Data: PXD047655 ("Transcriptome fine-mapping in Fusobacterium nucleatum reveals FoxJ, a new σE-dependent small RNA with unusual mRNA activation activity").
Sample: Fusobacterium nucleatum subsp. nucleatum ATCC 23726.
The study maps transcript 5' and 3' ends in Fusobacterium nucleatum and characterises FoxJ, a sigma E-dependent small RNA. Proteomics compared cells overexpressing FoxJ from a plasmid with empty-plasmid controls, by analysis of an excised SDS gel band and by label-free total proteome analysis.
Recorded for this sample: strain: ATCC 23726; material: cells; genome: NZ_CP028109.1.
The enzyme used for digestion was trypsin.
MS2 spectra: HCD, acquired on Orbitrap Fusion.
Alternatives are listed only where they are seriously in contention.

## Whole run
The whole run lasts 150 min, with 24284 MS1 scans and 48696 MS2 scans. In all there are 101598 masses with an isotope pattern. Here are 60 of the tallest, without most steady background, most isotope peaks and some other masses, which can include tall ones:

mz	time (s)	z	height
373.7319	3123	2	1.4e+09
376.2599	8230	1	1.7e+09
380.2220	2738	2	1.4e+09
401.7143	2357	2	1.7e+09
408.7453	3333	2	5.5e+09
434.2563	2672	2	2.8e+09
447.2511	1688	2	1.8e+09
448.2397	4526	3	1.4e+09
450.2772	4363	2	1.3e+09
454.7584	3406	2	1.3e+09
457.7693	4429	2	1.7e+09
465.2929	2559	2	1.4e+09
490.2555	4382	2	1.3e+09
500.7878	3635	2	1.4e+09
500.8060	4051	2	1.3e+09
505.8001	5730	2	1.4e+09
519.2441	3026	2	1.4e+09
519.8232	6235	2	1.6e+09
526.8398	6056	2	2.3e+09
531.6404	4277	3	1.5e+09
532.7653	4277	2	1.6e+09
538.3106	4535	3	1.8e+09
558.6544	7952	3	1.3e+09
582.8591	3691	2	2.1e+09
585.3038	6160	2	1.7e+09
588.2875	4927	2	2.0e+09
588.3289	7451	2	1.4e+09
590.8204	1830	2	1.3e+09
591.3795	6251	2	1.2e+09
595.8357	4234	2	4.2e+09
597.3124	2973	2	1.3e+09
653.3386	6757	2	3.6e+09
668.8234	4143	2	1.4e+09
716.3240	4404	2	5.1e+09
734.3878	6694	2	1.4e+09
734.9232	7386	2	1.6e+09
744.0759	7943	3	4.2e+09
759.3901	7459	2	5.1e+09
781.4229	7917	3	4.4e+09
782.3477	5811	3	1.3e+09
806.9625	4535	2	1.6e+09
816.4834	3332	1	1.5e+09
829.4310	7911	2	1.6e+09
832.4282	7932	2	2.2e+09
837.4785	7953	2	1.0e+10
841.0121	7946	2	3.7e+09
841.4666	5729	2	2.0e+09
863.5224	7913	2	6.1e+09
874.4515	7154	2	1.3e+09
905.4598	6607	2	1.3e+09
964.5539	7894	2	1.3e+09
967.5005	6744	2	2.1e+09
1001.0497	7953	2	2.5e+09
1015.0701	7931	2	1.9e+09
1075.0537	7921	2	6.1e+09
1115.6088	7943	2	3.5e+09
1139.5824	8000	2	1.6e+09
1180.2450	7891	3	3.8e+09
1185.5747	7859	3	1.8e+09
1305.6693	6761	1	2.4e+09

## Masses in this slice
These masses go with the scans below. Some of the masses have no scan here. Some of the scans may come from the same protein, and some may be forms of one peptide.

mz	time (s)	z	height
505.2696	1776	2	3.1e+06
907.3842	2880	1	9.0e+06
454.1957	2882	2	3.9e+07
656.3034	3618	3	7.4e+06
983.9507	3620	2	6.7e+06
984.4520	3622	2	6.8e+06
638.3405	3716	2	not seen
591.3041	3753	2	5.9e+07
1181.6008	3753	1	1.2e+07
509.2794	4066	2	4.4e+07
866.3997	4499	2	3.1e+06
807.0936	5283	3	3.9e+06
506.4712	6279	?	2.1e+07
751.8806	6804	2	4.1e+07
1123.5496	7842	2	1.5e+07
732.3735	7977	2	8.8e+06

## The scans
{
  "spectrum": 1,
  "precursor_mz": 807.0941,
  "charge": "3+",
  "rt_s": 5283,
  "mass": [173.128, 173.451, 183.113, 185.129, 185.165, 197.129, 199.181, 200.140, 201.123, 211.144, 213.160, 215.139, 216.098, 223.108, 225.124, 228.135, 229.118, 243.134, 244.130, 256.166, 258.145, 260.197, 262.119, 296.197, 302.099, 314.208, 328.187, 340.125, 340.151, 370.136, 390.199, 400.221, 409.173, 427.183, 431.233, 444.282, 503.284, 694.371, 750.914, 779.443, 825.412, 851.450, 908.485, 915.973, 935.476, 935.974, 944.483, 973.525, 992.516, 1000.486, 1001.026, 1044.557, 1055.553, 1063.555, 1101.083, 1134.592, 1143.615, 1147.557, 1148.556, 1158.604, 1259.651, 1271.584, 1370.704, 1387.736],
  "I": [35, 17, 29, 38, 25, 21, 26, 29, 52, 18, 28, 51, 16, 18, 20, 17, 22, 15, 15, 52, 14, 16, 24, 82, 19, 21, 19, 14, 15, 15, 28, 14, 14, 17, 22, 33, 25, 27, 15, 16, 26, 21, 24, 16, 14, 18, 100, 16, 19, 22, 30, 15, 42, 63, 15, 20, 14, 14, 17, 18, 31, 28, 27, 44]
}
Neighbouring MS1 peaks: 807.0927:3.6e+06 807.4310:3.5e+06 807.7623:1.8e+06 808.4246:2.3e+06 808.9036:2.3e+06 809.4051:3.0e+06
Ion assignments: none made
Best hit: no confident match

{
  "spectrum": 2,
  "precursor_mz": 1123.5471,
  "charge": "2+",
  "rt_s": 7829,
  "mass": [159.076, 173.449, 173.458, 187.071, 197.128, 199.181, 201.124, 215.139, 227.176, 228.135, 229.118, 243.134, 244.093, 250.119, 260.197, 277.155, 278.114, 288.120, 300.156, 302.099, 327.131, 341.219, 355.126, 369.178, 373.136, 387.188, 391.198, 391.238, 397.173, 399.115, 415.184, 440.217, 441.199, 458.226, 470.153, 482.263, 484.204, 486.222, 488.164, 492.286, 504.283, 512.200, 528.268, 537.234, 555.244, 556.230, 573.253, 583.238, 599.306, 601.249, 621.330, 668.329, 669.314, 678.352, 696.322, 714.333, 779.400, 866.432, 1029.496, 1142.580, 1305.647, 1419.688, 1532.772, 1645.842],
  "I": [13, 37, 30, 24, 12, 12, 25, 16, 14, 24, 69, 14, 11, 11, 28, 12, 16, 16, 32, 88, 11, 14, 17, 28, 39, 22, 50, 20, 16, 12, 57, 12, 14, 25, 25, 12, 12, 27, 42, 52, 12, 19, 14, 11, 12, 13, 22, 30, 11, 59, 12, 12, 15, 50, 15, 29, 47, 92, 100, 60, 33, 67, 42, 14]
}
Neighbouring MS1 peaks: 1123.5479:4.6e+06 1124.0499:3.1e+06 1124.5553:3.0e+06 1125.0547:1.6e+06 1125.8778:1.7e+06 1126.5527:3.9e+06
Ion assignments: 260.20 is y2; 391.24 is y3; 492.29 is y4; 621.33 is y5; 678.35 is y6; 779.40 is y7; 866.43 is y8; 1029.50 is y9; 1142.58 is y10; 1305.65 is y11; 1419.69 is y12; 1532.77 is y13; 1645.84 is y14; 229.12 is b2; 300.16 is b3; 415.18 is b4; 601.25 is b6; 714.33 is b7; 397.17 is b4-H2O; 583.24 is b6-H2O; 696.32 is b7-H2O; 201.12 is a2; 387.19 is a4; 573.25 is a6; 159.08 is internal TG; 187.07 is internal DA; 199.18 is internal II-CO; 215.14 is internal EI-CO; 227.18 is internal II; 228.14 is internal IN; 243.13 is internal EI; 244.09 is internal AN[+0.9840]G; 250.12 is internal NY-CO; 277.16 is internal YL; 278.11 is internal NY; 288.12 is internal TGE; 302.10 is internal DAN[+0.9840]; 341.22 is internal IIN; 373.14 is internal AN[+0.9840]GE; 391.20 is internal INY; 440.22 is internal YLY; 504.28 is internal IINY
Best hit: IDAN[+0.9840]GEIINYLYSTGETMLK - almost certain, 99%
From: MORN repeat protein (HMPREF0397_0397, D5RB12)

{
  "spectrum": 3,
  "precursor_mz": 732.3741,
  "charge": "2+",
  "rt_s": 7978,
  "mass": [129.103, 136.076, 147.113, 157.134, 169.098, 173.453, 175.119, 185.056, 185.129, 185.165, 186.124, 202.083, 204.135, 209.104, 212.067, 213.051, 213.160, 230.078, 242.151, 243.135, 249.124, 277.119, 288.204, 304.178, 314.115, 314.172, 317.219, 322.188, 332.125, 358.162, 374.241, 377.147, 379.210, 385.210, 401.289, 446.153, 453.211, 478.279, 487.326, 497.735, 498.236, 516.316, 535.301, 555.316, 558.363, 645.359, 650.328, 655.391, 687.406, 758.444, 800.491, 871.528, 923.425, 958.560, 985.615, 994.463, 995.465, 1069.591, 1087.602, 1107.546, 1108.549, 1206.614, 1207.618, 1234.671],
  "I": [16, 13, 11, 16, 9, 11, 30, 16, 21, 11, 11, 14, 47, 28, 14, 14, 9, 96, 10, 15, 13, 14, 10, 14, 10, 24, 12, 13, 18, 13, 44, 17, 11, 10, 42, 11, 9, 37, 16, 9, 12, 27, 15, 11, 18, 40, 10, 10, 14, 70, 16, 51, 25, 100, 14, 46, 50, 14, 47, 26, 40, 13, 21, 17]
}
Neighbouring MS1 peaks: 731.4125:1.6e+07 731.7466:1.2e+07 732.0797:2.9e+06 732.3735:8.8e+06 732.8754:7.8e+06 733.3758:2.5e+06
Ion assignments: 175.12 is y1; 288.20 is y2; 401.29 is y3; 516.32 is y4; 645.36 is y5; 758.44 is y6; 871.53 is y7; 958.56 is y8; 1087.60 is y9; 1234.67 is y10; 230.08 is b2; 377.15 is b3; 1069.59 is y9-H2O; 535.30 is y9-H2O²⁺; 212.07 is b2-H2O; 213.05 is b2-NH3; 202.08 is a2; 243.14 is internal LE; 249.12 is internal FE-CO; 277.12 is internal FE; 358.16 is internal LED
Best hit: DNFESLLEDILR - almost certain, 99%
From: tRNA methylthiotransferase YqeV (yqeV, D5RD62)

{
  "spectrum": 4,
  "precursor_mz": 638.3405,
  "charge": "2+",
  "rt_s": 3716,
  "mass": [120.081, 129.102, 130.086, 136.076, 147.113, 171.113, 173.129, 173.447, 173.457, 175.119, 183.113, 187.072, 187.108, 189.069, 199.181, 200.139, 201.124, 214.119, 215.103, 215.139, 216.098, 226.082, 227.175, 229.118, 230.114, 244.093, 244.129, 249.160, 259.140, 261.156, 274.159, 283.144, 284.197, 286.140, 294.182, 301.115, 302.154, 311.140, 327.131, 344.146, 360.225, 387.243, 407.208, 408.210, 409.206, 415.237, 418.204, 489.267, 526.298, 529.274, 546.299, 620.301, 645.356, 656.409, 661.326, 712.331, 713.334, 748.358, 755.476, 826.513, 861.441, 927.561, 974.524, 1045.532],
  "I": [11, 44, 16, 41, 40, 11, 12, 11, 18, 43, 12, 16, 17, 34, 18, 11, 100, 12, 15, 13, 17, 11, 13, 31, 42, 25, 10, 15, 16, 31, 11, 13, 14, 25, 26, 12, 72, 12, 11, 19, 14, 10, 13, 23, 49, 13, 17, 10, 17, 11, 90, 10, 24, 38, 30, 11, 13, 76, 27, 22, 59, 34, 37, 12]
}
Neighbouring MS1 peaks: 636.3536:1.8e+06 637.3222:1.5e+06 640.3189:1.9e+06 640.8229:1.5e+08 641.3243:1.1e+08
Ion assignments: 147.11 is y1; 546.30 is y4; 661.33 is y5; 748.36 is y6; 861.44 is y7; 974.52 is y8; 189.07 is b2; 302.15 is b3; 415.24 is b4; 129.10 is y1-H2O; 130.09 is y1-NH3; 529.27 is y4-NH3; 274.16 is a3; 387.24 is a4; 284.20 is internal GIL
Best hit: MGILLSN[+0.9840]NREK - almost certain, 99%
From: Cupin domain protein (HMPREF0397_1785, D5RF00)

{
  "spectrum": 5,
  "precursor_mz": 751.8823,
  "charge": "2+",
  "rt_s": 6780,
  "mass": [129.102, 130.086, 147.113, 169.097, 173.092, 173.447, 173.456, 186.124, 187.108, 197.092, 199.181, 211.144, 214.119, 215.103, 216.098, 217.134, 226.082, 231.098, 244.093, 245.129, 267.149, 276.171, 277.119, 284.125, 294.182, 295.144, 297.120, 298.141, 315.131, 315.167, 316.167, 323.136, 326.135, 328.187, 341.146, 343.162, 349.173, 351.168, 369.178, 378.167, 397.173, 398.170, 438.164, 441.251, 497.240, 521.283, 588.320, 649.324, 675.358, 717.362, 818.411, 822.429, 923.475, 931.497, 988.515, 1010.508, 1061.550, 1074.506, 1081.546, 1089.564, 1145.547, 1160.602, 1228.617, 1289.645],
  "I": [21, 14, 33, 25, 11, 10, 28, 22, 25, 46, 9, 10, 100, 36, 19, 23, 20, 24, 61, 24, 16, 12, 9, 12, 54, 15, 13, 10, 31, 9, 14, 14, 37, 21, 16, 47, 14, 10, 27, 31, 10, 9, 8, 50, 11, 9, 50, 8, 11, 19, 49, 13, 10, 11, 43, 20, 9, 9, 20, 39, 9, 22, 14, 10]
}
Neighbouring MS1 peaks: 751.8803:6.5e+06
Ion assignments: 147.11 is y1; 294.18 is y2; 441.25 is y3; 588.32 is y4; 717.36 is y5; 818.41 is y6; 931.50 is y7; 988.52 is y8; 1089.56 is y9; 1160.60 is y10; 1289.65 is y11; 214.12 is b2; 343.16 is b3; 129.10 is y1-H2O; 130.09 is y1-NH3; 276.17 is y2-H2O; 197.09 is b2-NH3; 326.14 is b3-NH3; 397.17 is b4-NH3; 497.24 is b5-H2O; 186.12 is a2; 315.17 is a3; 173.09 is internal AT; 216.10 is internal NE-CO; 226.08 is internal NE-H2O; 231.10 is internal TE; 244.09 is internal NE; 267.15 is internal FF-CO; 277.12 is internal EF; 295.14 is internal FF; 297.12 is internal NEA-H2O; 315.13 is internal NEA; 378.17 is internal TEF
Best hit: VNEATGITEFFFK - almost certain, 99%
From: MORN repeat protein (HMPREF0397_0397, D5RB12)

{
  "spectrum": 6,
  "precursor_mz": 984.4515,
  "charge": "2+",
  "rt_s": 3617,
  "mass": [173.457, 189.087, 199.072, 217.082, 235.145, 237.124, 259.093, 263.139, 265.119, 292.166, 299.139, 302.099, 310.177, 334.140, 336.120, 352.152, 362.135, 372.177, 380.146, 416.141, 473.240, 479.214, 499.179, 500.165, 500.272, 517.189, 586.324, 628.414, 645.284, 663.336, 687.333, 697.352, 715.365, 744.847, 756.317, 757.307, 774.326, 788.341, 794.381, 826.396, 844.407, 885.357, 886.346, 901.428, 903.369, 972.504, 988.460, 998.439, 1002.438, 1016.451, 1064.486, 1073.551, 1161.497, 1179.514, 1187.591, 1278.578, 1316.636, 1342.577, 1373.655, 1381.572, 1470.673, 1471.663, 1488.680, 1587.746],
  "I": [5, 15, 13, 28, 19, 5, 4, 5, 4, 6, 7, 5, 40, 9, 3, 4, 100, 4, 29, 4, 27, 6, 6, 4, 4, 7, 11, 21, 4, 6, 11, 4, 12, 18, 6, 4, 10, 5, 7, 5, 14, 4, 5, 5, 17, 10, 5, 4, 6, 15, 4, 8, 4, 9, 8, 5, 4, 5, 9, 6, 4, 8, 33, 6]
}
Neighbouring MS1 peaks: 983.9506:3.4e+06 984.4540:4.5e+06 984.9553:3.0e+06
Ion assignments: 310.18 is y2; 473.24 is y3; 586.32 is y4; 715.37 is y5; 844.41 is y6; 972.50 is y7; 1073.55 is y8; 1187.59 is y9; 1316.64 is y10; 1373.66 is y11; 687.33 is y11²⁺; 1488.68 is y12; 744.85 is y12²⁺; 1587.75 is y13; 794.38 is y13²⁺; 217.08 is b2; 380.15 is b3; 479.21 is b4; 1381.57 is b12; 292.17 is y2-H2O; 697.35 is y5-H2O; 826.40 is y6-H2O; 1470.67 is y12-H2O; 1471.66 is y12-NH3; 199.07 is b2-H2O; 362.14 is b3-H2O; 189.09 is a2; 352.15 is a3; 235.15 is internal YV-CO; 237.12 is internal TY-CO; 259.09 is internal EE; 263.14 is internal YV; 265.12 is internal TY; 302.10 is internal N[+0.9840]GE; 372.18 is internal EEI; 416.14 is internal N[+0.9840]GEN; 500.27 is internal KEEI
Best hit: DTYVN[+0.9840]GENTKEEIYYK with an M+1 precursor - highly likely, 90%
From: MORN repeat protein (HMPREF0397_0397, D5RB12)

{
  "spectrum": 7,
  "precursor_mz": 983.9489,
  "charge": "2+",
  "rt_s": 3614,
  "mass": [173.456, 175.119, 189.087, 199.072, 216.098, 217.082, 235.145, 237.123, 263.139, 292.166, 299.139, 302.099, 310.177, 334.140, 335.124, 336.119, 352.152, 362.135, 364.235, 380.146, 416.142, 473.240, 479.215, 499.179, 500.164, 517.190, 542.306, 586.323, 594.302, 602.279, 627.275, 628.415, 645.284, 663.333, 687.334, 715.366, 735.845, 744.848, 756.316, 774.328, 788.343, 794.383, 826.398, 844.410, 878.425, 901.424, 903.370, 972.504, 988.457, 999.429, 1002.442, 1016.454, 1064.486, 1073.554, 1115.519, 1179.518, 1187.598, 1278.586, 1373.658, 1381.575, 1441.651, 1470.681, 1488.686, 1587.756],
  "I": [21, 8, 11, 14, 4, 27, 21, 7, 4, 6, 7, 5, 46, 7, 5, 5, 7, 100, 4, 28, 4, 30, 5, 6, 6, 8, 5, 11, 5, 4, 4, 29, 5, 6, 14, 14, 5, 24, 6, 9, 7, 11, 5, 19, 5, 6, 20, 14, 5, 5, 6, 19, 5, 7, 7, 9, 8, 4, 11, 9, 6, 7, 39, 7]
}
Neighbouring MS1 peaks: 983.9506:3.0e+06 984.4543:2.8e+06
Ion assignments: 310.18 is y2; 473.24 is y3; 586.32 is y4; 715.37 is y5; 844.41 is y6; 972.50 is y7; 1073.55 is y8; 1187.60 is y9; 594.30 is y9²⁺; 1373.66 is y11; 687.33 is y11²⁺; 1488.69 is y12; 744.85 is y12²⁺; 1587.76 is y13; 794.38 is y13²⁺; 217.08 is b2; 380.15 is b3; 479.22 is b4; 1381.58 is b12; 292.17 is y2-H2O; 826.40 is y6-H2O; 1470.68 is y12-H2O; 735.85 is y12-H2O²⁺; 199.07 is b2-H2O; 362.14 is b3-H2O; 189.09 is a2; 352.15 is a3; 216.10 is internal NT; 235.15 is internal YV-CO; 263.14 is internal YV; 302.10 is internal N[+0.9840]GE; 416.14 is internal N[+0.9840]GEN
Best hit: DTYVN[+0.9840]GENTKEEIYYK - almost certain, 99%
From: MORN repeat protein (HMPREF0397_0397, D5RB12)

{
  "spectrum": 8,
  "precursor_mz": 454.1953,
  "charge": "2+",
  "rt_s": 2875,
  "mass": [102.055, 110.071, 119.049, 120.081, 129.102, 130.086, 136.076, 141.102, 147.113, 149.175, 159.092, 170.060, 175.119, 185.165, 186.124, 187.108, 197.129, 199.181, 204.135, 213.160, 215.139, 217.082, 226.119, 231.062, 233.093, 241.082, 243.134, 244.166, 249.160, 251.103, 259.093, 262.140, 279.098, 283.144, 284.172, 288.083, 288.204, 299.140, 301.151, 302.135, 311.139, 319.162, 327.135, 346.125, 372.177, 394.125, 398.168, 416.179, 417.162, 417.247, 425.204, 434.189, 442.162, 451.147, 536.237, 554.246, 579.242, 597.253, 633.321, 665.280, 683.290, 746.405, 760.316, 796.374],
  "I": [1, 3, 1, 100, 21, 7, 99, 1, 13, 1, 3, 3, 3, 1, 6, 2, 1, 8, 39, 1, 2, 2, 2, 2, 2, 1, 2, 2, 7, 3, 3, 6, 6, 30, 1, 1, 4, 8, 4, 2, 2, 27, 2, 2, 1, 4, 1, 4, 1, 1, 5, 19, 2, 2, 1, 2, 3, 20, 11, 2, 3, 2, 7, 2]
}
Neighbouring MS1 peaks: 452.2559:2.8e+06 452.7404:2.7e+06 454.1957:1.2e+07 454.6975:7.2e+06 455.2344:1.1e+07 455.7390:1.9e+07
Ion assignments: 147.11 is y1; 204.14 is y2; 319.16 is y3; 434.19 is y4; 597.25 is y5; 760.32 is y6; 311.14 is b2; 129.10 is y1-H2O; 130.09 is y1-NH3; 186.12 is y2-H2O; 187.11 is y2-NH3; 301.15 is y3-H2O; 302.14 is y3-NH3; 416.18 is y4-H2O; 417.16 is y4-NH3; 579.24 is y5-H2O; 283.14 is a2; 231.06 is internal DD; 251.10 is internal YD-CO; 279.10 is internal YD; 288.08 is internal DDG; 299.14 is internal YY-CO; 327.14 is internal YY; 394.13 is internal YDD; 442.16 is internal YYD; 451.15 is internal YDDG; 120.08 is imm(F); 136.08 is imm(Y)
Best hit: FYYDDGK - almost certain, 99%
From: MORN repeat protein (HMPREF0397_0397, D5RB12)

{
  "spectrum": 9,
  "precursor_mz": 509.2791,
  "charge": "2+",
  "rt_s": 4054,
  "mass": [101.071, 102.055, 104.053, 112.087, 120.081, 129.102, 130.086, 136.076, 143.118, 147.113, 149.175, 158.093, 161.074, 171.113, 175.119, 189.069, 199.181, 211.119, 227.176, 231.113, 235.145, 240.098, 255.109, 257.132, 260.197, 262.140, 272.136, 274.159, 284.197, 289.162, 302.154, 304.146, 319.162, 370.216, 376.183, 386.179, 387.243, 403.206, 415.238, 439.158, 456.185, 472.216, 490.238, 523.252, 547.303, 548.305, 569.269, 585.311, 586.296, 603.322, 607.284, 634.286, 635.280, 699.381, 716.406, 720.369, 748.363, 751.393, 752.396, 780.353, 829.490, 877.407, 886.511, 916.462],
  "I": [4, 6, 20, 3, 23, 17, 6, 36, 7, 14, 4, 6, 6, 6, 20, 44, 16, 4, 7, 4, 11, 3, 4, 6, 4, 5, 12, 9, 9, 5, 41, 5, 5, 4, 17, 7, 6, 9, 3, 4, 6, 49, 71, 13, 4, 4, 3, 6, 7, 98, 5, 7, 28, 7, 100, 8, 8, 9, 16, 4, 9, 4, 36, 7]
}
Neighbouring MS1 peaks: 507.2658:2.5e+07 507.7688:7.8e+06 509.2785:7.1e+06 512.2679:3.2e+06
Relative to scan 4, this peptide measures about 258.12 Da lighter. The peaks in common include that scan's b2, b3 and b4. Moved by the same mass: that scan's y5 to 403.21 (y3 here), y6 to 490.24 (y4 here), y7 to 603.32 (y5 here), y8 to 716.41 (y6 here).
Ion assignments: 175.12 is y1; 289.16 is y2; 403.21 is y3; 490.24 is y4; 603.32 is y5; 716.41 is y6; 829.49 is y7; 886.51 is y8; 189.07 is b2; 302.15 is b3; 415.24 is b4; 158.09 is y1-NH3; 272.14 is y2-NH3; 386.18 is y3-NH3; 585.31 is y5-H2O; 586.30 is y5-NH3; 699.38 is y6-NH3; 161.07 is a2; 274.16 is a3; 387.24 is a4; 143.12 is internal GI-CO; 171.11 is internal GI; 199.18 is internal IL-CO; 227.18 is internal IL; 284.20 is internal GIL; 104.05 is imm(M); 112.09 is imm(R-NH3)
Best hit: MGILLSNNR - almost certain, 99%
From: Cupin domain protein (HMPREF0397_1785, D5RF00)
Likely also present: AREDYLEQFGGDK, charge 3, m/z 509.91; its peaks: 147.11 is y1; 262.14 is y2; 319.16 is y3; 376.18 is y4; 472.22 is b4; 523.25 is y5; 635.28 is b5; 748.36 is b6; 780.35 is y7; 877.41 is b7

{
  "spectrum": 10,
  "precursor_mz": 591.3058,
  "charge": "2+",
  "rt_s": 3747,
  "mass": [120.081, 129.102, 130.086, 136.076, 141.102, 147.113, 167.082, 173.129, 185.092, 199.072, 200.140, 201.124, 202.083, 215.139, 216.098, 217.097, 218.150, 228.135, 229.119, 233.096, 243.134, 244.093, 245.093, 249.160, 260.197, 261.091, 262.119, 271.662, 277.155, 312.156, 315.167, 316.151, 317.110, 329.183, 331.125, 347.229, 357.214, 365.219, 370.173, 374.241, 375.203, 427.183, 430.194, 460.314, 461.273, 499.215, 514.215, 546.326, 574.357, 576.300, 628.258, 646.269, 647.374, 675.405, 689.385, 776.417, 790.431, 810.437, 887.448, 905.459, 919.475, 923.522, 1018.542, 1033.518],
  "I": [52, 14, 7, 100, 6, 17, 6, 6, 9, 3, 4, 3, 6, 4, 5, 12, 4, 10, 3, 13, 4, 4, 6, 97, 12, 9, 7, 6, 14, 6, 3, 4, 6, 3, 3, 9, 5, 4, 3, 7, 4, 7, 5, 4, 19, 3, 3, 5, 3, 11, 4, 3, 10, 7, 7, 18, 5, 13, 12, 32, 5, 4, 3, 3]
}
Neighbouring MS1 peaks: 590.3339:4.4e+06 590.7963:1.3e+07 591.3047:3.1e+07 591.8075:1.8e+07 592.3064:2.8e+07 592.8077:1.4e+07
Ion assignments: 147.11 is y1; 260.20 is y2; 374.24 is y3; 461.27 is y4; 576.30 is y5; 689.39 is y6; 776.42 is y7; 905.46 is y8; 1018.54 is y9; 277.16 is b2; 129.10 is y1-H2O; 130.09 is y1-NH3; 357.21 is y3-NH3; 887.45 is y8-H2O; 249.16 is a2; 173.13 is internal SL-CO; 200.14 is internal NI-CO; 201.12 is internal SL; 202.08 is internal SN; 215.14 is internal IE-CO; 228.14 is internal NI; 229.12 is internal LD; 243.13 is internal IE; 315.17 is internal SNI; 316.15 is internal SLD; 317.11 is internal DSN; 430.19 is internal LDSN; 136.08 is imm(Y)
Best hit: YIESLDSNIK - almost certain, 99%
From: Cupin domain protein (HMPREF0397_1785, D5RF00)
Likely also present: FNEDTNLSLK, charge 2, m/z 590.80; its peaks: 262.12 is b2; 347.23 is y3; 460.31 is y4; 574.36 is y5; 675.41 is y6; 790.43 is y7; 919.48 is y8; 1033.52 is y9

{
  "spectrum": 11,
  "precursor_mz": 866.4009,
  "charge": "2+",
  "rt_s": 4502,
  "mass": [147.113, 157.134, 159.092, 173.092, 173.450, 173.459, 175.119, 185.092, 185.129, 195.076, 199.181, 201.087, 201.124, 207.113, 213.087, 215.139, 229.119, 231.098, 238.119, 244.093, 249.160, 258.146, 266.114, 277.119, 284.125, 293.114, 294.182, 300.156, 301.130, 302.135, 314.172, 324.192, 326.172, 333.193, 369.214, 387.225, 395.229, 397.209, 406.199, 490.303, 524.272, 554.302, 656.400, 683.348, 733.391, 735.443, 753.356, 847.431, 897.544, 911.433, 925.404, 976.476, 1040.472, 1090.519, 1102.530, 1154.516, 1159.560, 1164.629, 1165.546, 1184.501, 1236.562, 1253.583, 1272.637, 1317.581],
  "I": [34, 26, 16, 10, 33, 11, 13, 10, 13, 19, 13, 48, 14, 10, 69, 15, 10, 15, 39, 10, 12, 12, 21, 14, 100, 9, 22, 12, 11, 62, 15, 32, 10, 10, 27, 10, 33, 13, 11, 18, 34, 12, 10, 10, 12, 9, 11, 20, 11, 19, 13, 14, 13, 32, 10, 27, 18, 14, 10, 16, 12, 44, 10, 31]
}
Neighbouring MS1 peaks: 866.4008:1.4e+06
Ion assignments: 147.11 is y1; 294.18 is y2; 554.30 is y4; 683.35 is y5; 911.43 is y7; 1040.47 is y8; 1154.52 is y9; 1317.58 is y10; 231.10 is b2; 302.14 is b3; 490.30 is y4-CH4SO; 733.39 is y6-CH4SO; 847.43 is y7-CH4SO; 976.48 is y8-CH4SO; 1090.52 is y9-CH4SO; 1253.58 is y10-CH4SO; 213.09 is b2-H2O; 284.13 is b3-H2O; 397.21 is b4-H2O
Best hit: ETAIYNENNEM[+15.9949]LFK - almost certain, 99%
From: MORN repeat protein (HMPREF0397_0397, D5RB12)

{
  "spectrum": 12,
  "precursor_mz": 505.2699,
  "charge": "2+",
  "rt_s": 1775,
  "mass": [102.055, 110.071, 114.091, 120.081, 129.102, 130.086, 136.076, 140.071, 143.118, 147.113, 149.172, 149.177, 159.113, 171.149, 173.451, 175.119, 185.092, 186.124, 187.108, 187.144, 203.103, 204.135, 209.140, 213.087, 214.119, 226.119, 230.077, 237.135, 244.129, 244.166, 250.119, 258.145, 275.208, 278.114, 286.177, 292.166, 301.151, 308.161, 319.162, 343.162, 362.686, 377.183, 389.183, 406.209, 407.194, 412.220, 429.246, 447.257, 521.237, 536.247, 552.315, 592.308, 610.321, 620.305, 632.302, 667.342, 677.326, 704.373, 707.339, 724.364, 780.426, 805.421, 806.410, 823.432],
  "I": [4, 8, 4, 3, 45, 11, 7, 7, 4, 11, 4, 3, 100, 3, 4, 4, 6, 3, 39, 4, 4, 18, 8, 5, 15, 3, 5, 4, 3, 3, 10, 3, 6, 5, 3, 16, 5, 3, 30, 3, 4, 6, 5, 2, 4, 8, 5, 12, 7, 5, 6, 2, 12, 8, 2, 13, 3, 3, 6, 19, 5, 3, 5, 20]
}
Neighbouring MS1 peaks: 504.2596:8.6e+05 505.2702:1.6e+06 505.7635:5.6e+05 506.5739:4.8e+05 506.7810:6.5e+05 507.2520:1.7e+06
Ion assignments: 147.11 is y1; 204.14 is y2; 319.16 is y3; 447.26 is y4; 610.32 is y5; 724.36 is y6; 362.69 is y6²⁺; 823.43 is y7; 412.22 is y7²⁺; 187.11 is b2; 286.18 is b3; 806.41 is b7; 129.10 is y1-H2O; 130.09 is y1-NH3; 186.12 is y2-H2O; 301.15 is y3-H2O; 429.25 is y4-H2O; 592.31 is y5-H2O; 707.34 is y6-NH3; 805.42 is y7-H2O; 159.11 is a2; 214.12 is internal VN; 244.13 is internal KD; 250.12 is internal NY-CO; 278.11 is internal NY; 292.17 is internal YK; 377.18 is internal VNY; 406.21 is internal NYK; 407.19 is internal YKD; 521.24 is internal NYKD; 136.08 is imm(Y)
Best hit: SVVNYKDGK - almost certain, 99%
From: MORN repeat protein (HMPREF0397_0397, D5RB12)

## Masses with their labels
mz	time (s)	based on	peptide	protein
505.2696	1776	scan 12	SVVNYKDGK	MORN repeat protein (D5RB12)
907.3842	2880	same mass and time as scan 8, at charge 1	FYYDDGK	MORN repeat protein (D5RB12)
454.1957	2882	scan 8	FYYDDGK	MORN repeat protein (D5RB12)
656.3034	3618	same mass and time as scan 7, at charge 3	DTYVN[+0.9840]GENTKEEIYYK	MORN repeat protein (D5RB12)
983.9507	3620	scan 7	DTYVN[+0.9840]GENTKEEIYYK	MORN repeat protein (D5RB12)
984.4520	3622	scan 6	DTYVN[+0.9840]GENTKEEIYYK with an M+1 precursor	MORN repeat protein (D5RB12)
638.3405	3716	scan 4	MGILLSN[+0.9840]NREK	Cupin domain protein (D5RF00)
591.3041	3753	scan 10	YIESLDSNIK	Cupin domain protein (D5RF00)
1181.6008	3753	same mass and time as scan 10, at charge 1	YIESLDSNIK	Cupin domain protein (D5RF00)
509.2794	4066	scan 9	MGILLSNNR	Cupin domain protein (D5RF00)
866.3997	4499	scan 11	ETAIYNENNEM[+15.9949]LFK	MORN repeat protein (D5RB12)
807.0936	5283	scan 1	no label	-
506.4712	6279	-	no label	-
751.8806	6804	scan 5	VNEATGITEFFFK	MORN repeat protein (D5RB12)
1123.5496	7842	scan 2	IDAN[+0.9840]GEIINYLYSTGETMLK	MORN repeat protein (D5RB12)
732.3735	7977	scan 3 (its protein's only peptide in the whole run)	DNFESLLEDILR	yqeV (rests on one peptide)

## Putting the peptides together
- Scans 2, 5, 6, 7, 8, 11 and 12: 6 peptides of MORN repeat protein (HMPREF0397_0397, D5RB12). These scans cover residues 77-92, 108-114, 143-156, 189-221 and 234-242 of its 276 residues.
- Scans 4, 9 and 10: 3 peptides of Cupin domain protein (HMPREF0397_1785, D5RF00). These scans cover residues 82-102 of its 184 residues.